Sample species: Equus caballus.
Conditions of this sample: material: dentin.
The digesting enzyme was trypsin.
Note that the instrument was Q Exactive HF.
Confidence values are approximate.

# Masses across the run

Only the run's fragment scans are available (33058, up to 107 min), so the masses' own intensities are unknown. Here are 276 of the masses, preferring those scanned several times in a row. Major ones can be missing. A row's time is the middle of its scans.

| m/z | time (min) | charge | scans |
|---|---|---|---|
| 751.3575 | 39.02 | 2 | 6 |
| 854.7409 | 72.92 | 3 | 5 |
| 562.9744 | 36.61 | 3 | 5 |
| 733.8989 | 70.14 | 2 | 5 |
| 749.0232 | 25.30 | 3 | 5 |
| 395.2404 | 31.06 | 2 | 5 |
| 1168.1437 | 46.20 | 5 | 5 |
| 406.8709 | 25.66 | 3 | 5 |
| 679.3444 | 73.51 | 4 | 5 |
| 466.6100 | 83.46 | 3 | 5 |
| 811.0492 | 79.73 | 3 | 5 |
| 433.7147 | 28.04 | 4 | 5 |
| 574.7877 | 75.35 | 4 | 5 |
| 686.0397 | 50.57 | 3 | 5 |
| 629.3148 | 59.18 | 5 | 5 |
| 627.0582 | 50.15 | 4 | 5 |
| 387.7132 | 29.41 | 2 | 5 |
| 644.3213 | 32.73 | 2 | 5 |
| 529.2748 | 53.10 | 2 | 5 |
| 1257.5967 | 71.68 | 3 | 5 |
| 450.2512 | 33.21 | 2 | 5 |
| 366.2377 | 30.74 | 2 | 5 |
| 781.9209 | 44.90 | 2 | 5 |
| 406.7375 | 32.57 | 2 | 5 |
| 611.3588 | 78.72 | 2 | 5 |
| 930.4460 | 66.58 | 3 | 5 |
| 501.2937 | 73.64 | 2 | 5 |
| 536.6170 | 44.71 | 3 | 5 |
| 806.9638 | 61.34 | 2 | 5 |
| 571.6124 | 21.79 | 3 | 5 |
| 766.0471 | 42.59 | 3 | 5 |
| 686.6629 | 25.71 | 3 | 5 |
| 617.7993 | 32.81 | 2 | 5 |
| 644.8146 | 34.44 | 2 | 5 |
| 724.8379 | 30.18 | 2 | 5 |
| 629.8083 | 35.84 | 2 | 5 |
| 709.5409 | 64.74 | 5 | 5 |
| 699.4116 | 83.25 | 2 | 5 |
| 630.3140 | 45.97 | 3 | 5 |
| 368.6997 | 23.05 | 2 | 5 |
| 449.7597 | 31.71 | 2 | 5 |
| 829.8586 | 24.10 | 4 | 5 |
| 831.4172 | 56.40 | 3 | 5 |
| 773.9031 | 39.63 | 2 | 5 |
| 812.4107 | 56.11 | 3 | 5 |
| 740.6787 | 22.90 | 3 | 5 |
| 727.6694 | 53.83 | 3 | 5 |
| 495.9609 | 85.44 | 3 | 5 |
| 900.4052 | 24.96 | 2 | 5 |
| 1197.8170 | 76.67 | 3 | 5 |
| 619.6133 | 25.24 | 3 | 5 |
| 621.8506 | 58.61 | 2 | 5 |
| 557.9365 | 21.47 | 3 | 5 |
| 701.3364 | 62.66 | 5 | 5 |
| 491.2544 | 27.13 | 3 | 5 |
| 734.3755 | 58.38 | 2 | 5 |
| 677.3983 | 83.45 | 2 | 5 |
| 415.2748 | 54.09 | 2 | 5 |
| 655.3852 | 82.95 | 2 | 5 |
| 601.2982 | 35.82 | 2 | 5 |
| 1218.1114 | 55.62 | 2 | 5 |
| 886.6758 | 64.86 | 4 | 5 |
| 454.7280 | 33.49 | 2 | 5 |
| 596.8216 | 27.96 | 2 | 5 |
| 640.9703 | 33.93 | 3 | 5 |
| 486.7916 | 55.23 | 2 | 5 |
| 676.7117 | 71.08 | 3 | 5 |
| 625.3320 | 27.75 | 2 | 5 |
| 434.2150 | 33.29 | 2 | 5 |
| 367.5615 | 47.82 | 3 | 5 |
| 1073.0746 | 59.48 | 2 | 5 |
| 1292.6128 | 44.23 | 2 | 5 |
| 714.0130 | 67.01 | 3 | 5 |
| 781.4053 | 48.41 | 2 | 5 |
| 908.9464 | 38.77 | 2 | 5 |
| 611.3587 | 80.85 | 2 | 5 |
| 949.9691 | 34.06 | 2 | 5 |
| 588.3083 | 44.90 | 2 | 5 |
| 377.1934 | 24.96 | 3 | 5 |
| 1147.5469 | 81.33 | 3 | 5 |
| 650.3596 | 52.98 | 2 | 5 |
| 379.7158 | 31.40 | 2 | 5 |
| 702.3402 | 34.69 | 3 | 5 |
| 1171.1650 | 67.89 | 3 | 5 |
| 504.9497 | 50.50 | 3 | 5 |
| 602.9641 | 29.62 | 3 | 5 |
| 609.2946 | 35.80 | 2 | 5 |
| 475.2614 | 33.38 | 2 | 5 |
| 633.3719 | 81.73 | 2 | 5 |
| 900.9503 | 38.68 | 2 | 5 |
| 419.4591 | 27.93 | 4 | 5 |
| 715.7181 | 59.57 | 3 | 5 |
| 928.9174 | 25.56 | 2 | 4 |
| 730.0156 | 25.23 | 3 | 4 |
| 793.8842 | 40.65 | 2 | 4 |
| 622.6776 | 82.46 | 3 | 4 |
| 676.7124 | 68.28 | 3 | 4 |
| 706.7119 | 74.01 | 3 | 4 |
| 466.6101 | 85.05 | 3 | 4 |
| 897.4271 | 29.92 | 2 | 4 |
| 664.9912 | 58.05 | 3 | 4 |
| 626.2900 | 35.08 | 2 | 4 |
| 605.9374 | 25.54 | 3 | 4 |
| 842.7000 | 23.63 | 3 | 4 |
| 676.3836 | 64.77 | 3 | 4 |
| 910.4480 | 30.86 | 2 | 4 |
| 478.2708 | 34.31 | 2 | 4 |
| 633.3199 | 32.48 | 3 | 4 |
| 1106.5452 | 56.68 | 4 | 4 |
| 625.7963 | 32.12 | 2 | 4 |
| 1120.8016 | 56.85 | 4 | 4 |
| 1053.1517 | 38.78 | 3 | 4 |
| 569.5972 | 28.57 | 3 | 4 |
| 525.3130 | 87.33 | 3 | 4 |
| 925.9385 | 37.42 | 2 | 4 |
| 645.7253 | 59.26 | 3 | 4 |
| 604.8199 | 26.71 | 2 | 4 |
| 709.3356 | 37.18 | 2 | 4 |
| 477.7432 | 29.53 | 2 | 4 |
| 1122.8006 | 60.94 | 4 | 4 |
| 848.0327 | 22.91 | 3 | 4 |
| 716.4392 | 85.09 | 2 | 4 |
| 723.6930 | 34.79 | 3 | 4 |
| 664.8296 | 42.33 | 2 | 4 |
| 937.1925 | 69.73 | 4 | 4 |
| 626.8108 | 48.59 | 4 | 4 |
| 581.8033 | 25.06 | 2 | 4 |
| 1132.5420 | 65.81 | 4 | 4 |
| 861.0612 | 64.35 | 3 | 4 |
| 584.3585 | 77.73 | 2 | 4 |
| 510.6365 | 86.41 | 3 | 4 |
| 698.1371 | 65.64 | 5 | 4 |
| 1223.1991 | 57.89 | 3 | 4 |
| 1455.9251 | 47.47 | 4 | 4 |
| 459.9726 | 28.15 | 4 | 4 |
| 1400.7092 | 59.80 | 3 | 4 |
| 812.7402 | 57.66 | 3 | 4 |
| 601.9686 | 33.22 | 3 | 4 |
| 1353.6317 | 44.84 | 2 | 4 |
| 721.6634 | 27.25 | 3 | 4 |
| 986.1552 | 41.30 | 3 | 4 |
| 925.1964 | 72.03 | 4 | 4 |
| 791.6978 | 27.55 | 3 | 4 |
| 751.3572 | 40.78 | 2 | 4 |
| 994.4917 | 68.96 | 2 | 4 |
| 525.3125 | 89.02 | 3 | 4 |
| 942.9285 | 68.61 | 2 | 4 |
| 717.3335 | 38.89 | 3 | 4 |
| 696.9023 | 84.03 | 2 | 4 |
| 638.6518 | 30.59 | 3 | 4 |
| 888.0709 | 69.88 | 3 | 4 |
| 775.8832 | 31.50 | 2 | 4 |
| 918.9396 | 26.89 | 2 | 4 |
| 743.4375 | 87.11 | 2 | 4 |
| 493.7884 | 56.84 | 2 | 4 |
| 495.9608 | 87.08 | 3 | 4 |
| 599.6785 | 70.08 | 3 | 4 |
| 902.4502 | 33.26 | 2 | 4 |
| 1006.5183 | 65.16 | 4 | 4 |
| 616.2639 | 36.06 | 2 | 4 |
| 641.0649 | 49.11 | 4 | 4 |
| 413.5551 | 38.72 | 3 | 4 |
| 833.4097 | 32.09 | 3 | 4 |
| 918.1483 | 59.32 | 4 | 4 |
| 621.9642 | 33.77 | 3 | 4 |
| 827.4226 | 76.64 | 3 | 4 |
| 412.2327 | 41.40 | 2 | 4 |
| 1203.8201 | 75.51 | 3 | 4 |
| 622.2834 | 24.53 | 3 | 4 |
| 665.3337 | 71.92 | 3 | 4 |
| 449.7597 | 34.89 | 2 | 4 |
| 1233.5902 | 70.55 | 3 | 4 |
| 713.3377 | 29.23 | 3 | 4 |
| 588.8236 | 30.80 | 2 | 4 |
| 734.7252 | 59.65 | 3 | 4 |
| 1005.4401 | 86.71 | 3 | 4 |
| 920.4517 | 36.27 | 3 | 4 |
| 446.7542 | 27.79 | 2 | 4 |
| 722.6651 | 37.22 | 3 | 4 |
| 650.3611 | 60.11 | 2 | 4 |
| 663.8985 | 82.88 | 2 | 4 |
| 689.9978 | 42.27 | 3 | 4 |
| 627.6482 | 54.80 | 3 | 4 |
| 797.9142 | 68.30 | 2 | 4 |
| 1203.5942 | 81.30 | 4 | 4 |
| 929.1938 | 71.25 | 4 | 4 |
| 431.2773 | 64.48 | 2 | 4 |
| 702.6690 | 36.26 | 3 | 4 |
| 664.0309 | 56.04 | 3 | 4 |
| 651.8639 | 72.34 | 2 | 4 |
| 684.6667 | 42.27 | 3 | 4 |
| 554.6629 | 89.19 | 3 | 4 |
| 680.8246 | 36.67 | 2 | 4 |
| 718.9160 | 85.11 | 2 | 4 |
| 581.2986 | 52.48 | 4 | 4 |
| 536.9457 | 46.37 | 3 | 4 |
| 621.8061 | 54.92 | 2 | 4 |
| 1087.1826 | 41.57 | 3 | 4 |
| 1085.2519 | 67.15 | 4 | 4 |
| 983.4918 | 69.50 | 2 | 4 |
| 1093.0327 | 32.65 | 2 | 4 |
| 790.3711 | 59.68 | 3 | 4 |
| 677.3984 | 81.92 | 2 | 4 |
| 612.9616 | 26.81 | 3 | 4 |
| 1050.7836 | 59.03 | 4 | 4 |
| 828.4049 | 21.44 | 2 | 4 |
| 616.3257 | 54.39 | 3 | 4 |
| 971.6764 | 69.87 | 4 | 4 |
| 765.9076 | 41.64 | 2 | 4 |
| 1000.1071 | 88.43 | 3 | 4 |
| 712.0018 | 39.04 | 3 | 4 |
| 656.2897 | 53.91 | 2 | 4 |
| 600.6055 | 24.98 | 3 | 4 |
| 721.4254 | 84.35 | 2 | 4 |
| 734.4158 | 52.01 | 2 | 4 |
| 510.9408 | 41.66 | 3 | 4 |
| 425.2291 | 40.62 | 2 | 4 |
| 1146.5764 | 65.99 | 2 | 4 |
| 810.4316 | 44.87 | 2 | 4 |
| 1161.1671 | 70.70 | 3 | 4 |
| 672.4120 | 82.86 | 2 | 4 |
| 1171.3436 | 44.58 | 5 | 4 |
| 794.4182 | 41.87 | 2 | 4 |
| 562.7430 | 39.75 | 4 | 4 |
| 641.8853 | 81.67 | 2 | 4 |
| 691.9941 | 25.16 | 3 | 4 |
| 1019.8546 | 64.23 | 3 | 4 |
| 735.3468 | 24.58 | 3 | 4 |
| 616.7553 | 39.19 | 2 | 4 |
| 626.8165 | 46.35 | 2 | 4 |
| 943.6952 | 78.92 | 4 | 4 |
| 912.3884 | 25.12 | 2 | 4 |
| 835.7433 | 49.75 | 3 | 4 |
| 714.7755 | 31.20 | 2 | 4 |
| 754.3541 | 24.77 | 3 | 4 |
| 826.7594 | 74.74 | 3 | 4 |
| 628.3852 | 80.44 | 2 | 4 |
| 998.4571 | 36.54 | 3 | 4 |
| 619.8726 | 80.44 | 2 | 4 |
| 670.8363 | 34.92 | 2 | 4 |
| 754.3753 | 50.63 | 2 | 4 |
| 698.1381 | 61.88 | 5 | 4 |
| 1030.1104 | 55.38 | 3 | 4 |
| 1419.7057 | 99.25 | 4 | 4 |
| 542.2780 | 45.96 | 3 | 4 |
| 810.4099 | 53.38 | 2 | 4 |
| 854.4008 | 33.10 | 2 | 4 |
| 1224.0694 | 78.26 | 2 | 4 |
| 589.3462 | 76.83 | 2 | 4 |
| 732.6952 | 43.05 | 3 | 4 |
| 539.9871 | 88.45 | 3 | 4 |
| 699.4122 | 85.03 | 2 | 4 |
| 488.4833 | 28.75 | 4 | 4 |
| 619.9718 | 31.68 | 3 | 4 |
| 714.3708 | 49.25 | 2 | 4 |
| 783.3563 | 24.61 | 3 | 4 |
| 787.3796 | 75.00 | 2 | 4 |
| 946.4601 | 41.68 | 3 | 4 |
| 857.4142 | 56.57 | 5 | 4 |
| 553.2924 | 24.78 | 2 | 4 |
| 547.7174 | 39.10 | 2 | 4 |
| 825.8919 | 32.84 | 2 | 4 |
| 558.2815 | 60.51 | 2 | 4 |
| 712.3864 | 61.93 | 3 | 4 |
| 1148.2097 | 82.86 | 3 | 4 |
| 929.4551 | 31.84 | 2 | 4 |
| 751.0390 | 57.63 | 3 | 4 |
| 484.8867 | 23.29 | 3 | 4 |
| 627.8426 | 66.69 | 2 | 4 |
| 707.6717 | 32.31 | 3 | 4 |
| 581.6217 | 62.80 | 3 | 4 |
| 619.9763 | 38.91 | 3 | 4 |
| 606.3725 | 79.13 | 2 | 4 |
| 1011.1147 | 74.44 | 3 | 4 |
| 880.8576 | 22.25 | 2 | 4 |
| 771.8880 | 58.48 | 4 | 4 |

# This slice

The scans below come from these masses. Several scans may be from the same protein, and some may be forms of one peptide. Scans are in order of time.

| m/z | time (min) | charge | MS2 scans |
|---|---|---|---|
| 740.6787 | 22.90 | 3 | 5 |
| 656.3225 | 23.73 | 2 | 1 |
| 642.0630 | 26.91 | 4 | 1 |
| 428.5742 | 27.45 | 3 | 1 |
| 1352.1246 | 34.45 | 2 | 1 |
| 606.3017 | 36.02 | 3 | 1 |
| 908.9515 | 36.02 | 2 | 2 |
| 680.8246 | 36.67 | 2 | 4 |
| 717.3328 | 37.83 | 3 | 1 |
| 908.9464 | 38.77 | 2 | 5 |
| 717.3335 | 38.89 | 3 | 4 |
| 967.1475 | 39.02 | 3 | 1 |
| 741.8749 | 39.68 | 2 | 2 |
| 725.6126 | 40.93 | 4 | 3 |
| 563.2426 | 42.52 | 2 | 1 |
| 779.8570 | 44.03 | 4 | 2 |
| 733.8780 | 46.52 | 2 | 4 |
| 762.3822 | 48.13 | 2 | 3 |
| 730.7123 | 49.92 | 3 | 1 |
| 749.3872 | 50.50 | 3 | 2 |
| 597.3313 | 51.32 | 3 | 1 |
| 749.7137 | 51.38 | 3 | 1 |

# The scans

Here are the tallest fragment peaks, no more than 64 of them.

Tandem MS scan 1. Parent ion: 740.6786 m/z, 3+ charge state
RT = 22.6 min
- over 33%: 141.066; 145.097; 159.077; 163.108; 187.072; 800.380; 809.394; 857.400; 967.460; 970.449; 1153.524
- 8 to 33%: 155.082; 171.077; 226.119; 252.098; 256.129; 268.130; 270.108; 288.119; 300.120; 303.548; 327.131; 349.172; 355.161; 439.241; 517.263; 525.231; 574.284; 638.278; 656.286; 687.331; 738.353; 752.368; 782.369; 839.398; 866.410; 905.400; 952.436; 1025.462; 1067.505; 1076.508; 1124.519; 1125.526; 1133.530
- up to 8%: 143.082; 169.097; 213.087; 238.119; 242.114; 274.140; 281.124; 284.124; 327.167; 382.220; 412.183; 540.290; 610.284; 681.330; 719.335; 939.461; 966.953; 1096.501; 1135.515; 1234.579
Rank 1: unknown

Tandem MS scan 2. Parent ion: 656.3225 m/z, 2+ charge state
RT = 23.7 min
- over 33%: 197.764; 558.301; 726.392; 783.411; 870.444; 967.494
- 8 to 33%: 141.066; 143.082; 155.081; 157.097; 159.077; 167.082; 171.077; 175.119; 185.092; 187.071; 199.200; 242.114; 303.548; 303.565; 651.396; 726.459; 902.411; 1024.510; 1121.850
Rank 1: GETGPSGPAGPTGAR (0.99)
Source protein: Collagen type I alpha 1 chain (COL1A1, A0A9L0RB71)
Peak labels:
155.081  internal GP
157.097  internal PS-CO
159.077  a2+
167.082  internal PS-H2O
175.119  y1+
185.092  internal PS
187.071  b2+
242.114  internal GPS
558.301  y6+
726.392  y8+
783.411  y9+
870.444  y10+
967.494  y11+
1024.510  y12+

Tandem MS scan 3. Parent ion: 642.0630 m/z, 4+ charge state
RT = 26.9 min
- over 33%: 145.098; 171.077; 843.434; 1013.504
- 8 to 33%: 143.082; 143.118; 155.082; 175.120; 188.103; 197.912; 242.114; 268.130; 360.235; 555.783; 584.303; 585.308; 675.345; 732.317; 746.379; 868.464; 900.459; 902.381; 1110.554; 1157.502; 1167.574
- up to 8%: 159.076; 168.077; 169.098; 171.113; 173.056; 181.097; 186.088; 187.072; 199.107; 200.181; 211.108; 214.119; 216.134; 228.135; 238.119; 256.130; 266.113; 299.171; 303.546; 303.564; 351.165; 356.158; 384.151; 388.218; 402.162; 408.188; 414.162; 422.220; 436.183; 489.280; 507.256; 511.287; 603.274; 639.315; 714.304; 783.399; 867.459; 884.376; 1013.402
Rank 1: unknown

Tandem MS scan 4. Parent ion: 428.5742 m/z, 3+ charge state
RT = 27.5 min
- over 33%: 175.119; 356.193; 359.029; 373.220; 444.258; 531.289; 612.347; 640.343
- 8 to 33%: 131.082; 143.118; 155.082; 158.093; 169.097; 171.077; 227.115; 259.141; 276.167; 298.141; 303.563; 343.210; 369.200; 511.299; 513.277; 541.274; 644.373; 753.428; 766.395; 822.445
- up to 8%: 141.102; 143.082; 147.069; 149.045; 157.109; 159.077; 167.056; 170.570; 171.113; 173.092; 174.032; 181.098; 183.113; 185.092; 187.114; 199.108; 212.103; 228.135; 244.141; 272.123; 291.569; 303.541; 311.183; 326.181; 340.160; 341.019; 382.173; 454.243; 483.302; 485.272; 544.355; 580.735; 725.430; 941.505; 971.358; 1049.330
Rank 1: VSRPAQ[Deamidated]LSAPTR (0.99)
Source protein: Collagen alpha-2(XI) chain (COL11A2, A0A9L0SVZ6)
Peak labels:
131.082  internal SA-CO
157.109  y1-H2O+
158.093  y1-NH3+
159.077  internal SA
169.097  b2-H2O+
171.113  internal PT-CO
175.119  y1+
181.098  internal PT-H2O
187.114  y3++
199.108  internal PT
244.141  internal SR
259.141  y2-NH3+
276.167  y2+
298.141  internal PAQ[Deamidated]
326.181  b3-NH3+
343.210  b3+
356.193  y3-NH3+
373.220  y3+
444.258  y4+
454.243  internal RPAQ[Deamidated]
483.302  a5+
511.299  b5+
513.277  y5-H2O+
531.289  y5+
612.347  a6+
640.343  b6+
644.373  y6+
725.430  a7+
753.428  b7+
822.445  b8-H2O+
941.505  y9+

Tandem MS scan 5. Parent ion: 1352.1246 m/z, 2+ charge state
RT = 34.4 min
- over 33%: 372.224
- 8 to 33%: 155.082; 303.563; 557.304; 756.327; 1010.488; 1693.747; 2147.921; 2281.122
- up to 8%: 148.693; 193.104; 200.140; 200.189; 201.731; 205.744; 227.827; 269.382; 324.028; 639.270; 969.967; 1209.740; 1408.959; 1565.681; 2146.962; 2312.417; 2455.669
Rank 1: GAP[Oxidation]GDRGEP[Oxidation]GPP[Oxidation]GPAGFAGPP[Oxidation]GADGQPGAK (0.30)
Source protein: Collagen type I alpha 1 chain (COL1A1, A0A9L0RB71), if the peptide is right
Peak labels:
155.082  internal GP
200.140  y2-H2O+
372.224  y4+
557.304  y6+
756.327  b8+
1010.488  y11+
1693.747  b19+

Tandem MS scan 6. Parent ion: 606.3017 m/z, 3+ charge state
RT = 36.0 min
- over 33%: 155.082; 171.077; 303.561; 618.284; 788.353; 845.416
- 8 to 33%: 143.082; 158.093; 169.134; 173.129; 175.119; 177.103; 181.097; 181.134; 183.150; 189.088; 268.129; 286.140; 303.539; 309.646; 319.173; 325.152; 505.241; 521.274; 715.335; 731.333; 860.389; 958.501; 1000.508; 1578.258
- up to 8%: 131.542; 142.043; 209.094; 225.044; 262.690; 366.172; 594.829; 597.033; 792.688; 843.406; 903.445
Rank 1: GPP[Oxidation]GPVGPP[Oxidation]GLAGP[Oxidation]P[Oxidation]GESGR (0.65)
Source protein: Collagen type I alpha 1 chain (COL1A1, A0A9L0RB71), if the peptide is right
Peak labels:
143.082  internal P[Oxidation]G-CO
155.082  b2+
158.093  y1-NH3+
171.077  internal P[Oxidation]G
175.119  y1+
268.129  b3+
309.646  y6++
319.173  y3+
325.152  b4+
366.172  y7++
505.241  y5+
521.274  b6+
618.284  y6+
731.333  y7+
788.353  y8+
845.416  b10+
958.501  b11+

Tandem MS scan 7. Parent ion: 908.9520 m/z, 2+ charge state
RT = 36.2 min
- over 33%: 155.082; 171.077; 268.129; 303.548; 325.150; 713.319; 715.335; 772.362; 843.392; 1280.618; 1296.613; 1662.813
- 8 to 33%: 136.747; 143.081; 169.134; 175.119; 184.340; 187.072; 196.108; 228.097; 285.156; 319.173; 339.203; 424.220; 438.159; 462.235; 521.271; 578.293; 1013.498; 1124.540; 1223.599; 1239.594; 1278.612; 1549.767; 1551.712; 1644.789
Rank 1: GPP[Oxidation]GPVGP[Oxidation]P[Oxidation]GLAGPP[Oxidation]GESGR (0.70)
Source protein: Collagen type I alpha 1 chain (COL1A1, A0A9L0RB71), if the peptide is right
Peak labels:
143.081  internal P[Oxidation]G-CO
155.082  b2+
171.077  internal P[Oxidation]G
175.119  y1+
187.072  internal GE
268.129  b3+
319.173  y3+
325.150  b4+
339.203  internal LAGP
424.220  internal P[Oxidation]GPVG
521.271  b6+
578.293  b7+
715.335  y7+
772.362  y8+
843.392  y9+
1013.498  y11+
1239.594  y13+
1278.612  y14-H2O+
1296.613  y14+
1549.767  y17+
1644.789  y18-H2O+
1662.813  y18+

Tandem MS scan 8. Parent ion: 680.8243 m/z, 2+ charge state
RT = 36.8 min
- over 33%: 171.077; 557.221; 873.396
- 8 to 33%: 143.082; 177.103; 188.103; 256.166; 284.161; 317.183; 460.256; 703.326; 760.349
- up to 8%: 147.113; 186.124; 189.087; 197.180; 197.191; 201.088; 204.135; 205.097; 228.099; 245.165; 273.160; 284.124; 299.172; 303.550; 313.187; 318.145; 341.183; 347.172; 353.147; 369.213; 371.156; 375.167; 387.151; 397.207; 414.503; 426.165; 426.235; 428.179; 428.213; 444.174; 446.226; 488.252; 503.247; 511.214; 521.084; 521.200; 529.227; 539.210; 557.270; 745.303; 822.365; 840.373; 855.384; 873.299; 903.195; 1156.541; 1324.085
Rank 1: GFP[Oxidation]GLP[Oxidation]GP[Oxidation]SGEP[Oxidation]GK (0.75)
Source protein: Collagen type I alpha 1 chain (COL1A1, A0A9L0RB71), if the peptide is right
Peak labels:
147.113  y1+
177.103  a2+
186.124  y2-H2O+
204.135  y2+
205.097  b2+
284.124  internal P[Oxidation]GP[Oxidation]
284.161  internal P[Oxidation]GL
299.172  y3-H2O+
317.183  y3+
318.145  b3+
341.183  internal GLP[Oxidation]G
347.172  a4+
371.156  internal P[Oxidation]GP[Oxidation]S
375.167  b4+
387.151  internal P[Oxidation]SGE
397.207  internal P[Oxidation]GLP[Oxidation]
428.179  internal P[Oxidation]GP[Oxidation]SG
428.213  y4-H2O+
446.226  y4+
460.256  a5+
488.252  b5+
503.247  y5+
557.221  internal P[Oxidation]GP[Oxidation]SGE
703.326  y7+
760.349  y8+
855.384  y9-H2O+
873.396  y9+
1156.541  y12+

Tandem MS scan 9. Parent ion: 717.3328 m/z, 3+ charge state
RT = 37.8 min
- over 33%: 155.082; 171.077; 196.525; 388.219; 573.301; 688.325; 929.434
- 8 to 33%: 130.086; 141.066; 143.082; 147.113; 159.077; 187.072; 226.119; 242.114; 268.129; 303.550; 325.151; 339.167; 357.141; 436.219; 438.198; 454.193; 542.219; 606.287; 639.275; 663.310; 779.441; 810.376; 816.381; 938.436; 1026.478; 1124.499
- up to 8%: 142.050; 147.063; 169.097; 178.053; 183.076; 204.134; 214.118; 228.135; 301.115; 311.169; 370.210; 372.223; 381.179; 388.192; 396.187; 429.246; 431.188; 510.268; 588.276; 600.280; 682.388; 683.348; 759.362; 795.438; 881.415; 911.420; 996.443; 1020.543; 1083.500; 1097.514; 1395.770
Rank 1: GEP[Oxidation]GPP[Oxidation]GPAGFAGPP[Oxidation]GADGQP[Oxidation]GAK (0.70)
Source protein: Collagen type I alpha 1 chain (COL1A1, A0A9L0RB71), if the peptide is right
Peak labels:
130.086  y1-NH3+
143.082  internal P[Oxidation]G-CO
147.113  y1+
155.082  internal GP
159.077  a2+
169.097  internal PA
171.077  internal P[Oxidation]G
187.072  b2+
214.118  internal QP[Oxidation]-CO
226.119  internal GPA
242.114  internal QP[Oxidation]
268.129  internal P[Oxidation]GP
301.115  internal DGQ
325.151  internal GPP[Oxidation]G
339.167  internal P[Oxidation]GPA
357.141  b4+
370.210  y4-H2O+
381.179  internal P[Oxidation]GPP[Oxidation]
388.219  y4+
396.187  internal P[Oxidation]GPAG
436.219  internal PP[Oxidation]GPA
438.198  internal P[Oxidation]GPP[Oxidation]G
454.193  b5+
542.219  internal P[Oxidation]GADGQ
573.301  y6+
688.325  y7+
759.362  y8+
816.381  y9+
911.420  y10-H2O+
929.434  y10+
996.443  b11+
1026.478  y11+
1083.500  y12+
1124.499  b13+

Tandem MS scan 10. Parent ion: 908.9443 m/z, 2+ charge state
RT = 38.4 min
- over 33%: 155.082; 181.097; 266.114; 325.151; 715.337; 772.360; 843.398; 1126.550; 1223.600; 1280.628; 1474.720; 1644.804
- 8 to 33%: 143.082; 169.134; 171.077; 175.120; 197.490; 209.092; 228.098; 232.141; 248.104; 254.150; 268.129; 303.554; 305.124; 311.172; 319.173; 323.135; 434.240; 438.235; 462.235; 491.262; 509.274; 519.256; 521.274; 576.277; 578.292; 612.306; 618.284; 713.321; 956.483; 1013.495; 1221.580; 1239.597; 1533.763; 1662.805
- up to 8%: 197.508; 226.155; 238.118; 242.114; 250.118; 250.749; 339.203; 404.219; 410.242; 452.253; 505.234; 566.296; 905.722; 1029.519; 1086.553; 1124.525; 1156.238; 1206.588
Rank 1: GPP[Oxidation]GP[Oxidation]VGPP[Oxidation]GLAGPP[Oxidation]GESGR (0.70)
Source protein: Collagen type I alpha 1 chain (COL1A1, A0A9L0RB71), if the peptide is right
Peak labels:
143.082  internal P[Oxidation]G-CO
155.082  b2+
171.077  internal P[Oxidation]G
175.120  y1+
232.141  y2+
250.118  b3-H2O+
254.150  internal VGP
268.129  b3+
319.173  y3+
325.151  b4+
339.203  internal LAGP
452.253  internal PP[Oxidation]GLA
505.234  y5+
509.274  internal PP[Oxidation]GLAG
519.256  b6-H2O+
576.277  b7-H2O+
612.306  y13++
618.284  y6+
715.337  y7+
772.360  y8+
843.398  y9+
956.483  y10+
1013.495  y11+
1126.550  y12+
1223.600  y13+
1280.628  y14+
1474.720  y16-H2O+
1644.804  y18-H2O+
1662.805  y18+

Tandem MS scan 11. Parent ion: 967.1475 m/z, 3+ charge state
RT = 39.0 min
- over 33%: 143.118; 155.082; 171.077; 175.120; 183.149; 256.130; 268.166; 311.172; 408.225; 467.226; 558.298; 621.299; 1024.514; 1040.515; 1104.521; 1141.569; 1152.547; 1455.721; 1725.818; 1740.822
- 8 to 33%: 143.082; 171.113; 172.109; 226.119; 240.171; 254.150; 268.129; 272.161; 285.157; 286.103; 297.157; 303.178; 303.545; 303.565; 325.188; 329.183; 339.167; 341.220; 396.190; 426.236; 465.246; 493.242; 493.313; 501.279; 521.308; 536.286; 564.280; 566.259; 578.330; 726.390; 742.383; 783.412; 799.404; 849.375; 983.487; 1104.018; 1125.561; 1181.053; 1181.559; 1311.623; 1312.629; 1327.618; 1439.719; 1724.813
Rank 1: GLTGPIGPP[Oxidation]GPAGAP[Oxidation]GDKGETGPSGP[Oxidation]AGPTGAR (0.35); alternatively GLTGPIGPP[Oxidation]GPAGAP[Oxidation]GDKGETGP[Oxidation]SGPAGPTGAR (0.30)
These differ only in where the modification sits.
Source protein: Collagen type I alpha 1 chain (COL1A1, A0A9L0RB71), if the peptide is right
Peak labels for the first candidate:
143.082  internal P[Oxidation]G-CO
143.118  a2+
155.082  internal GP
171.077  internal P[Oxidation]G
171.113  b2+
175.120  y1+
226.119  internal GPA
254.150  b3-H2O+
256.130  internal TGP
268.129  internal GPP[Oxidation]
268.166  internal GPI
272.161  b3+
286.103  internal P[Oxidation]GD
297.157  internal PAGA
303.178  y3+
311.172  b4-H2O+
325.188  internal GPIG
329.183  b4+
339.167  internal P[Oxidation]GPA
396.190  internal P[Oxidation]GPAG
408.225  b5-H2O+
426.236  b5+
467.226  internal P[Oxidation]GPAGA
493.242  internal PP[Oxidation]GPAG
501.279  y5+
521.308  b6-H2O+
558.298  y6+
578.330  b7-H2O+
742.383  y8+
799.404  y9+
983.487  y11+
1040.515  y12+
1104.018  y25++
1141.569  y13+
1152.547  y26++
1181.053  y27++
1181.559  y27++ 13C
1327.618  y15+
1455.721  y16+
1740.822  y19+

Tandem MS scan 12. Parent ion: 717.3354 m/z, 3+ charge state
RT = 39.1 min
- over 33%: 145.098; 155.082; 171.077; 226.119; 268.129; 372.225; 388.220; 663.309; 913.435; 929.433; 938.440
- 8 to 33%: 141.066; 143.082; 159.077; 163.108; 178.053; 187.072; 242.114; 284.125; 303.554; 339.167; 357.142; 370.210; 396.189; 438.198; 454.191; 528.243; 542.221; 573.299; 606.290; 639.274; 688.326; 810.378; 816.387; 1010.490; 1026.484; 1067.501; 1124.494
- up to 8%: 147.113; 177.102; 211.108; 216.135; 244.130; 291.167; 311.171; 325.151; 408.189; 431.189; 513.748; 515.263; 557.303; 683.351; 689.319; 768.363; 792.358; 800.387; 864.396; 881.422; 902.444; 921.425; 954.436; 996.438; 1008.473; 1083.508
Rank 1: GEP[Oxidation]GPP[Oxidation]GPAGFAGPP[Oxidation]GADGQP[Oxidation]GAK (0.60)
Source protein: Collagen type I alpha 1 chain (COL1A1, A0A9L0RB71), if the peptide is right
Peak labels:
147.113  y1+
159.077  a2+
187.072  b2+
226.119  internal GPA
242.114  internal P[Oxidation]GA
268.129  internal P[Oxidation]GP
325.151  internal GPP[Oxidation]G
339.167  internal P[Oxidation]GPA
357.142  b4+
370.210  y4-H2O+
388.220  y4+
396.189  internal P[Oxidation]GPAG
438.198  internal P[Oxidation]GPP[Oxidation]G
454.191  b5+
513.748  y11++
542.221  internal P[Oxidation]GADGQ
573.299  y6+
688.326  y7+
792.358  b9+
816.387  y9+
929.433  y10+
996.438  b11+
1008.473  y11-H2O+
1026.484  y11+
1083.508  y12+
1124.494  b13+

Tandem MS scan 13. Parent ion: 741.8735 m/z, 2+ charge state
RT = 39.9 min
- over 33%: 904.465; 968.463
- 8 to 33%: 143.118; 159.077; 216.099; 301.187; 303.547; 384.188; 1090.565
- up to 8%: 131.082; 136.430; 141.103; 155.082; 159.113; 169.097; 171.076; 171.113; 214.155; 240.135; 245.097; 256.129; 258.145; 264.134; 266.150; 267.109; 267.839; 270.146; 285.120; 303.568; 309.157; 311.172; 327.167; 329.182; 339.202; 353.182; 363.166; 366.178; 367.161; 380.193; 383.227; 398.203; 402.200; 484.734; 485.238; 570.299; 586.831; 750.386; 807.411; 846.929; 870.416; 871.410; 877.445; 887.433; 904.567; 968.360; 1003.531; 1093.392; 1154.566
Rank 1: SAGISVPGPM[Oxidation]GPSGPR (0.25); alternatively SAGISVPGP[Oxidation]MGPSGPR (0.05)
These differ only in where the modification sits.
Source protein: Collagen type I alpha 1 chain (COL1A1, A0A9L0RB71), if the peptide is right
Peak labels for the first candidate:
131.082  a2+
159.077  b2+
216.099  b3+
240.135  internal GIS-H2O
258.145  internal GIS
301.187  a4+
311.172  b4-H2O+
329.182  b4+
398.203  b5-H2O+
484.734  y10++
485.238  y10++ 13C
570.299  y6+
750.386  y8-CH4SO+
807.411  y9-CH4SO+
871.410  y9+
904.465  y10-CH4SO+
968.463  y10+
1003.531  y11-CH4SO+
1090.565  y12-CH4SO+

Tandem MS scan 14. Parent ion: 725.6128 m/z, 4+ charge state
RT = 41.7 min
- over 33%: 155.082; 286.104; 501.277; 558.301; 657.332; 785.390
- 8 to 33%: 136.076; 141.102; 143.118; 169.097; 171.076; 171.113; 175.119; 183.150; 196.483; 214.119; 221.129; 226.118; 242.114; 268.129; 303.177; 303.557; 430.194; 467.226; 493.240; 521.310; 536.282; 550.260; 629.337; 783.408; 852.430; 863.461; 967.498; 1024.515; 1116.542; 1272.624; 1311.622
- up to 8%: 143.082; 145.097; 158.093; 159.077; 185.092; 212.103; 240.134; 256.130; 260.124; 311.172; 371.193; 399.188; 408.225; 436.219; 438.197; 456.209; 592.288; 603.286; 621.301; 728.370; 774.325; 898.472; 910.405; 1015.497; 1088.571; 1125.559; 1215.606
Rank 1: GLTGPIGPP[Oxidation]GP[Oxidation]AGAP[Oxidation]GDKGETGPSGPAGPTGAR (0.30); alternatively GLTGPIGP[Oxidation]P[Oxidation]GPAGAP[Oxidation]GDKGETGPSGPAGPTGAR (0.05)
These differ only in where the modification sits.
Source protein: Collagen type I alpha 1 chain (COL1A1, A0A9L0RB71), if the peptide is right
Peak labels for the first candidate:
143.118  a2+
158.093  y1-NH3+
171.113  b2+
175.119  y1+
226.118  internal GPA
242.114  internal GP[Oxidation]A
256.130  internal TGP
268.129  internal GPP[Oxidation]
286.104  internal P[Oxidation]GD
303.177  y3+
311.172  b4-H2O+
408.225  b5-H2O+
430.194  internal DKGE
467.226  internal PSGPAG
501.277  y5+
521.310  b6-H2O+
558.301  y6+
629.337  y7+
783.408  y9+
852.430  y10-H2O+
863.461  b10+
967.498  y11+
1015.497  b23++
1024.515  y12+
1125.559  y13+
1311.622  y15+

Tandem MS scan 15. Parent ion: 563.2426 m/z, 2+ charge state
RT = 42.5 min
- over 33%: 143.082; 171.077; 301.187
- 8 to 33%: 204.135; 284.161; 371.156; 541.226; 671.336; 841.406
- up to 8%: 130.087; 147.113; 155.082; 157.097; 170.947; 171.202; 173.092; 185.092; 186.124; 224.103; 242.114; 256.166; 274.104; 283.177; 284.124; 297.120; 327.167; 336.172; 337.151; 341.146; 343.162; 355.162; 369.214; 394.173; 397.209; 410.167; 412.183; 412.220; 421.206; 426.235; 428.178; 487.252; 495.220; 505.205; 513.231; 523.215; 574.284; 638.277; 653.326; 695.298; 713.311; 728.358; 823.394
Rank 1: GEPGSPGENGAPG (0.60)
Source protein: Collagen type I alpha 1 chain (COL1A1, A0A9L0RB71), if the peptide is right
Peak labels:
155.082  y2-H2O+
173.092  y2+
284.124  b3+
341.146  b4+
410.167  b5-H2O+
428.178  b5+

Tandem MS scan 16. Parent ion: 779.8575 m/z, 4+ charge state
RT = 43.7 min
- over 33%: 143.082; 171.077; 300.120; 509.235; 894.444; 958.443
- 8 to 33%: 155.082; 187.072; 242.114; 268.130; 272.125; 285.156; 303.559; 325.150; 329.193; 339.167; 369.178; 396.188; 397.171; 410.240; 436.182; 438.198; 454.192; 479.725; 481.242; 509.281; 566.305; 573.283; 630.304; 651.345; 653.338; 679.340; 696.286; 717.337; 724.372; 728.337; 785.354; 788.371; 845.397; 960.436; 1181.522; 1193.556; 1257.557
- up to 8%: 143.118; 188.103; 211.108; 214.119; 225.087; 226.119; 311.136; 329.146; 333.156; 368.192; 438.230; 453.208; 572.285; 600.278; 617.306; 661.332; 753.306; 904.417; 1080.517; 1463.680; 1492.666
Rank 1: GLP[Oxidation]GPP[Oxidation]GAP[Oxidation]GPQGFQGPP[Oxidation]GEP[Oxidation]GEP[Oxidation]GASGPM[Oxidation]GPR (0.35)
Source protein: Collagen type I alpha 1 chain (COL1A1, A0A9L0RB71), if the peptide is right
Peak labels:
143.118  a2+
242.114  internal P[Oxidation]GA
268.130  internal P[Oxidation]GP
300.120  internal P[Oxidation]GE
325.150  internal GPP[Oxidation]G
329.146  internal P[Oxidation]GAS
329.193  y3+
333.156  internal QGF
339.167  internal PP[Oxidation]GA
396.188  internal P[Oxidation]GPQ
397.171  internal PP[Oxidation]GE
410.240  a5+
438.198  internal P[Oxidation]GPP[Oxidation]G
438.230  b5+
453.208  internal P[Oxidation]GPQG
479.725  y10++
509.235  internal P[Oxidation]GPP[Oxidation]GA
509.281  y5-CH4SO+
566.305  y6-CH4SO+
573.283  y5+
600.278  internal P[Oxidation]GPQGF
630.304  y6+
651.345  a8+
653.338  y7-CH4SO+
661.332  b8-H2O+
679.340  b8+
717.337  y7+
724.372  y8-CH4SO+
788.371  y8+
845.397  y9+
894.444  y10-CH4SO+
958.443  y10+
1193.556  y13-CH4SO+
1257.557  y13+
1463.680  b16+
1492.666  y16-CH4SO+

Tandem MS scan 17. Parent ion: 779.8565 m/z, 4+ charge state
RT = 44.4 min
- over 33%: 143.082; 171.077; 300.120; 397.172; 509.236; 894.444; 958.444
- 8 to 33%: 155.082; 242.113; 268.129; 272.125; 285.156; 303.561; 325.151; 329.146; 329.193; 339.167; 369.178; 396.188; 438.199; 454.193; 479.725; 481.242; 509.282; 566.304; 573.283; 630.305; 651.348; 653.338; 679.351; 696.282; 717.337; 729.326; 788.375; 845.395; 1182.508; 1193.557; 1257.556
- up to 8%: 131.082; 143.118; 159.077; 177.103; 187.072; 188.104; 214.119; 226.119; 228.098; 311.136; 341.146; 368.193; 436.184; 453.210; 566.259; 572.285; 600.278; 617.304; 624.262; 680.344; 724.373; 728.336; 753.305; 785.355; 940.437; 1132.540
Rank 1: GLP[Oxidation]GPP[Oxidation]GAP[Oxidation]GPQGFQGPP[Oxidation]GEP[Oxidation]GEP[Oxidation]GASGPM[Oxidation]GPR (0.30)
Source protein: Collagen type I alpha 1 chain (COL1A1, A0A9L0RB71), if the peptide is right
Peak labels:
143.118  a2+
242.113  internal P[Oxidation]GA
268.129  internal P[Oxidation]GP
300.120  internal P[Oxidation]GE
325.151  internal GPP[Oxidation]G
329.146  internal P[Oxidation]GAS
329.193  y3+
339.167  internal PP[Oxidation]GA
396.188  internal P[Oxidation]GPQ
397.172  internal PP[Oxidation]GE
438.199  internal P[Oxidation]GPP[Oxidation]G
453.210  internal P[Oxidation]GPQG
479.725  y10++
509.236  internal P[Oxidation]GPP[Oxidation]GA
509.282  y5-CH4SO+
566.304  y6-CH4SO+
573.283  y5+
600.278  internal P[Oxidation]GPQGF
630.305  y6+
653.338  y7-CH4SO+
717.337  y7+
724.373  y8-CH4SO+
788.375  y8+
845.395  y9+
894.444  y10-CH4SO+
940.437  y10-H2O+
958.444  y10+
1193.557  y13-CH4SO+
1257.556  y13+

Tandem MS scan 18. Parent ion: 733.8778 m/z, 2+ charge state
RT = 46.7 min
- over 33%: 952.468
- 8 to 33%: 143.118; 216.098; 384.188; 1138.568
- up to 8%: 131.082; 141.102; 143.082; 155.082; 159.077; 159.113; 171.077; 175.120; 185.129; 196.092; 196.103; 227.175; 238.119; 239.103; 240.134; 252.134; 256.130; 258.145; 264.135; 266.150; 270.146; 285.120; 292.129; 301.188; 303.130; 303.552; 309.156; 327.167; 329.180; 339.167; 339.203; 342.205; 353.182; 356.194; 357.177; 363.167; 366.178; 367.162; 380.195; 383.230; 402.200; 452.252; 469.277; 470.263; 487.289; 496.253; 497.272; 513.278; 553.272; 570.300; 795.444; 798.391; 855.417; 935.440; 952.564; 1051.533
Rank 1: SAGISVPGPMGPSGPR (0.99)
Source protein: Collagen type I alpha 1 chain (COL1A1, A0A9L0RB71)
Peak labels:
131.082  a2+
155.082  internal PG
159.077  b2+
175.120  y1+
216.098  b3+
240.134  internal GIS-H2O
252.134  internal PGP
258.145  internal GIS
301.188  a4+
329.180  b4+
339.167  internal PSGP
496.253  y5-NH3+
497.272  b6-H2O+
513.278  y5+
553.272  y6-NH3+
570.300  y6+
798.391  y8+
855.417  y9+
935.440  y10-NH3+
952.468  y10+
1051.533  b12+
1138.568  b13+

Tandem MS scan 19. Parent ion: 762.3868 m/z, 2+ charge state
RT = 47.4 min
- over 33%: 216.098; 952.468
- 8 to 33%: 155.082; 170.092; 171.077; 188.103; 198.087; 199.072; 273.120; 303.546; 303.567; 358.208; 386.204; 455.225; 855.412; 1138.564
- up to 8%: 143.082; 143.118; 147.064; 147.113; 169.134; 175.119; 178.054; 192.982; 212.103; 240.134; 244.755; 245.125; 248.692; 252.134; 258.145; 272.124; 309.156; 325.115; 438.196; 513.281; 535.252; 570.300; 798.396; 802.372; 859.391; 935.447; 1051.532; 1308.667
Against scan 18, the neutral mass is about 57.02 Da heavier. Recurring here: scan 18's y1+, y5+, y6+, y8+, y9+ and y10+. Moved by the same mass: scan 18's b2+ to 216.098, b3+ to 273.120, b4+ to 386.204.
Rank 1: [Carbamidomethyl]-SAGISVPGPMGPSGPR (0.70)
Source protein: Collagen type I alpha 1 chain (COL1A1, A0A9L0RB71), if the peptide is right
Peak labels:
155.082  internal PG
175.119  y1+
188.103  a2+
198.087  b2-H2O+
216.098  b2+
240.134  internal GIS-H2O
245.125  a3+
252.134  internal PGP
258.145  internal GIS
273.120  b3+
358.208  a4+
386.204  b4+
455.225  b5-H2O+
513.281  y5+
570.300  y6+
798.396  y8+
855.412  y9+
935.447  y10-NH3+
952.468  y10+
1051.532  y11+
1138.564  y12+
1308.667  y14+

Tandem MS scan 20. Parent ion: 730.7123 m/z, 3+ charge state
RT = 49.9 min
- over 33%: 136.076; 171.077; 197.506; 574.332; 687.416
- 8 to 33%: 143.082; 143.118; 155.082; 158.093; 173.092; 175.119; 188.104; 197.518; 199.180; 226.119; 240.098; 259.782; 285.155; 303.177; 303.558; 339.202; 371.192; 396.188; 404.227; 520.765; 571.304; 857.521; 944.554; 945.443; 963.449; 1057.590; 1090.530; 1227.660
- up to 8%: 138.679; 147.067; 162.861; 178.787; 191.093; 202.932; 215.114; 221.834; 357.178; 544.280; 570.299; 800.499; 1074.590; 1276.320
Rank 1: GSP[Oxidation]GPQGPP[Oxidation]GVP[Oxidation]GP[Oxidation]SGLIGITGAR (0.30)
Source protein: Collagen type III alpha 1 chain (COL3A1, A0A9L0T3T3), if the peptide is right
Peak labels:
143.082  internal P[Oxidation]G-CO
155.082  internal GP
158.093  y1-NH3+
171.077  internal P[Oxidation]G
175.119  y1+
226.119  internal PQ
240.098  b3-H2O+
303.177  y3+
371.192  internal P[Oxidation]SGL
396.188  internal P[Oxidation]GPQ
404.227  y4+
574.332  y6+
687.416  y7+
800.499  y8+
857.521  y9+
944.554  y10+
945.443  b11-H2O+
963.449  b11+
1227.660  y13+

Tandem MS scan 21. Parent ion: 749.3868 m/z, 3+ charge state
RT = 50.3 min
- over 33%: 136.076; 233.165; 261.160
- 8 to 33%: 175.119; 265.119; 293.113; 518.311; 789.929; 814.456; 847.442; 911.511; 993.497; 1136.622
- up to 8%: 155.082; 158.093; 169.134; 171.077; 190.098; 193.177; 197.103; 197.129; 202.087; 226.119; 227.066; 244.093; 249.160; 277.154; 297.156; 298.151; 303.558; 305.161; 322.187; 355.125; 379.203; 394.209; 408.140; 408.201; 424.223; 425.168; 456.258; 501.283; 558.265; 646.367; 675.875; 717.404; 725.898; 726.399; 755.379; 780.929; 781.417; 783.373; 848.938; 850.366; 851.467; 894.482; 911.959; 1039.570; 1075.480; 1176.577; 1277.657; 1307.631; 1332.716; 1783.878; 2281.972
Rank 1: FLYEDQTGRPQPPAQPVFR (0.99)
Source protein: Collagen alpha-2(XI) chain (COL11A2, A0A9L0SVZ6)
Peak labels:
136.076  immonium Y
158.093  y1-NH3+
169.134  internal PV-CO
175.119  y1+
197.129  internal PV
226.119  internal PQ
233.165  a2+
244.093  internal DQ
249.160  internal LY-CO
261.160  b2+
265.119  internal YE-CO
277.154  internal LY
293.113  internal YE
297.156  internal PAQ
305.161  y2-NH3+
322.187  y2+
394.209  internal QPPA
408.140  internal YED
424.223  b3+
456.258  y8++
501.283  y4-NH3+
518.311  y4+
646.367  y5+
717.404  y6+
725.898  y13++
780.929  y14-H2O++
781.417  y14-NH3++
789.929  y14++
814.456  y7+
847.442  y15++
894.482  y8-NH3+
911.511  y8+
911.959  y16++
993.497  y17++
1039.570  y9+
1136.622  y10+
1332.716  y12-NH3+

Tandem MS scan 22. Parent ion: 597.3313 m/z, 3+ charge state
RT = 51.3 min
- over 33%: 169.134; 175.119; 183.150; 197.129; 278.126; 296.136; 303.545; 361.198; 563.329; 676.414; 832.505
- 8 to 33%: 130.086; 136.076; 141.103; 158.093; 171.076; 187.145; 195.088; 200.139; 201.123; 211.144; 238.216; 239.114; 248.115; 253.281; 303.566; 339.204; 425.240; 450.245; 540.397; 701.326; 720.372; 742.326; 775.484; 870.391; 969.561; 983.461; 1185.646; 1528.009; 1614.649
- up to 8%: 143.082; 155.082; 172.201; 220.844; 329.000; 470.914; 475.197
Rank 1: SAHPVLDTHGVIIFGAR (0.99)
Source protein: Collagen alpha-2(XI) chain (COL11A2, A0A9L0SVZ6)
Peak labels:
158.093  y1-NH3+
169.134  internal PV-CO
175.119  y1+
195.088  internal HG
197.129  internal PV
239.114  internal TH
278.126  b3-H2O+
296.136  b3+
425.240  internal PVLD
450.245  y4+
563.329  y5+
676.414  y6+
720.372  b7+
775.484  y7+
832.505  y8+
969.561  y9+
1185.646  y11+

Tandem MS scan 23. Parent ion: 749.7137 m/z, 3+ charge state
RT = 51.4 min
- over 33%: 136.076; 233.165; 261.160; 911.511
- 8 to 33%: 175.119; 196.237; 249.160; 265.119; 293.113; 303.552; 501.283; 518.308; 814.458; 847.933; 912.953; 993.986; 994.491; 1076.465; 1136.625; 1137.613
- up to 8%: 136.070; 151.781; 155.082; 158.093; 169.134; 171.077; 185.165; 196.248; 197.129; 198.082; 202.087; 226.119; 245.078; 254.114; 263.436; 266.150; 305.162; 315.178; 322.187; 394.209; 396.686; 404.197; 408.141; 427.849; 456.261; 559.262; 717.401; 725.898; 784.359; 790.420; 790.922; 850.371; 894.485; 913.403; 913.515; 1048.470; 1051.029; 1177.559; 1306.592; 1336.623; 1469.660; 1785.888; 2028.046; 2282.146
Relative to scan 21, the neutral mass is about 0.98 Da heavier. Recurring here: that scan's y2+, y4+, y6+, y7+, y8+, y8++, y10+ and y13++. Shifted by that mass, divided by the ion's charge: scan 21's y14++ to 790.420, y15++ to 847.933, y17++ to 993.986.
Rank 1: FLYEDQ[Deamidated]TGRPQPPAQPVFR (0.95)
Source protein: Collagen alpha-2(XI) chain (COL11A2, A0A9L0SVZ6)
Peak labels:
136.076  immonium Y
158.093  y1-NH3+
169.134  internal PV-CO
175.119  y1+
197.129  internal PV
226.119  internal PQ
233.165  a2+
245.078  internal ED
261.160  b2+
265.119  internal YE-CO
266.150  internal PPA
293.113  internal YE
305.162  y2-NH3+
315.178  y5-NH3++
322.187  y2+
394.209  internal QPPA
408.141  internal YED
456.261  y8++
501.283  y4-NH3+
518.308  y4+
717.401  y6+
725.898  y13++
790.420  y14++
814.458  y7+
847.933  y15++
894.485  y8-NH3+
911.511  y8+
993.986  y17++
994.491  y17++ 13C
1136.625  y10+
1336.623  b11+

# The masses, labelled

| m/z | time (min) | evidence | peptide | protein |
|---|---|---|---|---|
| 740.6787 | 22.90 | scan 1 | not assigned | - |
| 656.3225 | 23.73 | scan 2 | GETGPSGPAGPTGAR | COL1A1 |
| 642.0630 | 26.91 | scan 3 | not assigned | - |
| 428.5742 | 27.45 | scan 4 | VSRPAQ[Deamidated]LSAPTR | COL11A2 |
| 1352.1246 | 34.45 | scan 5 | GAP[Oxidation]GDRGEP[Oxidation]GPP[Oxidation]GPAGFAGPP[Oxidation]GADGQPGAK (only a guess) | COL1A1, if the peptide is right |
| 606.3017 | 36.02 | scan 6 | GPP[Oxidation]GPVGPP[Oxidation]GLAGP[Oxidation]P[Oxidation]GESGR (uncertain) | COL1A1, if the peptide is right |
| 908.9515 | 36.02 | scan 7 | GPP[Oxidation]GPVGP[Oxidation]P[Oxidation]GLAGPP[Oxidation]GESGR (uncertain) | COL1A1, if the peptide is right |
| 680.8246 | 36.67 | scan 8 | GFP[Oxidation]GLP[Oxidation]GP[Oxidation]SGEP[Oxidation]GK (uncertain) | COL1A1, if the peptide is right |
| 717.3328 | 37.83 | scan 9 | GEP[Oxidation]GPP[Oxidation]GPAGFAGPP[Oxidation]GADGQP[Oxidation]GAK (uncertain) | COL1A1, if the peptide is right |
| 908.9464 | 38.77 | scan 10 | GPP[Oxidation]GP[Oxidation]VGPP[Oxidation]GLAGPP[Oxidation]GESGR (uncertain) | COL1A1, if the peptide is right |
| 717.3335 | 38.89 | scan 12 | GEP[Oxidation]GPP[Oxidation]GPAGFAGPP[Oxidation]GADGQP[Oxidation]GAK (uncertain) | COL1A1, if the peptide is right |
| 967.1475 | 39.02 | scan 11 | GLTGPIGPP[Oxidation]GPAGAP[Oxidation]GDKGETGPSGP[Oxidation]AGPTGAR (only a guess) | COL1A1, if the peptide is right |
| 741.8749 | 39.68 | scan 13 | SAGISVPGPM[Oxidation]GPSGPR (only a guess) | COL1A1, if the peptide is right |
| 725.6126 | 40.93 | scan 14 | GLTGPIGPP[Oxidation]GP[Oxidation]AGAP[Oxidation]GDKGETGPSGPAGPTGAR (only a guess) | COL1A1, if the peptide is right |
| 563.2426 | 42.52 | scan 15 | GEPGSPGENGAPG (uncertain) | COL1A1, if the peptide is right |
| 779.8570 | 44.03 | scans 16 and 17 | GLP[Oxidation]GPP[Oxidation]GAP[Oxidation]GPQGFQGPP[Oxidation]GEP[Oxidation]GEP[Oxidation]GASGPM[Oxidation]GPR (only a guess) | COL1A1, if the peptide is right |
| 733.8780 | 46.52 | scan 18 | SAGISVPGPMGPSGPR | COL1A1 |
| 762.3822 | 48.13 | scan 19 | [Carbamidomethyl]-SAGISVPGPMGPSGPR (uncertain) | COL1A1, if the peptide is right |
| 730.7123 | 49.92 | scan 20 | GSP[Oxidation]GPQGPP[Oxidation]GVP[Oxidation]GP[Oxidation]SGLIGITGAR (only a guess) | COL3A1, if the peptide is right |
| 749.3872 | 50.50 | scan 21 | FLYEDQTGRPQPPAQPVFR | COL11A2 |
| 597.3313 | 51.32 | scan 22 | SAHPVLDTHGVIIFGAR | COL11A2 |
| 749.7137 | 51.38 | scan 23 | FLYEDQ[Deamidated]TGRPQPPAQPVFR | COL11A2 |

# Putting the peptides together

- Scans 2 and 18: 2 peptides of Collagen type I alpha 1 chain (COL1A1, A0A9L0RB71). These scans cover residues 163-178 and 773-787 of its 1455 residues. Scans 5, 6, 7, 8, 9, 10, 11, 12, 13, 14, 15, 16, 17 and 19 may belong here too.
- Scans 4, 21, 22 and 23: 3 peptides of Collagen alpha-2(XI) chain (COL11A2, A0A9L0SVZ6). These scans cover residues 62-73, 122-140 and 178-194 of its 1794 residues.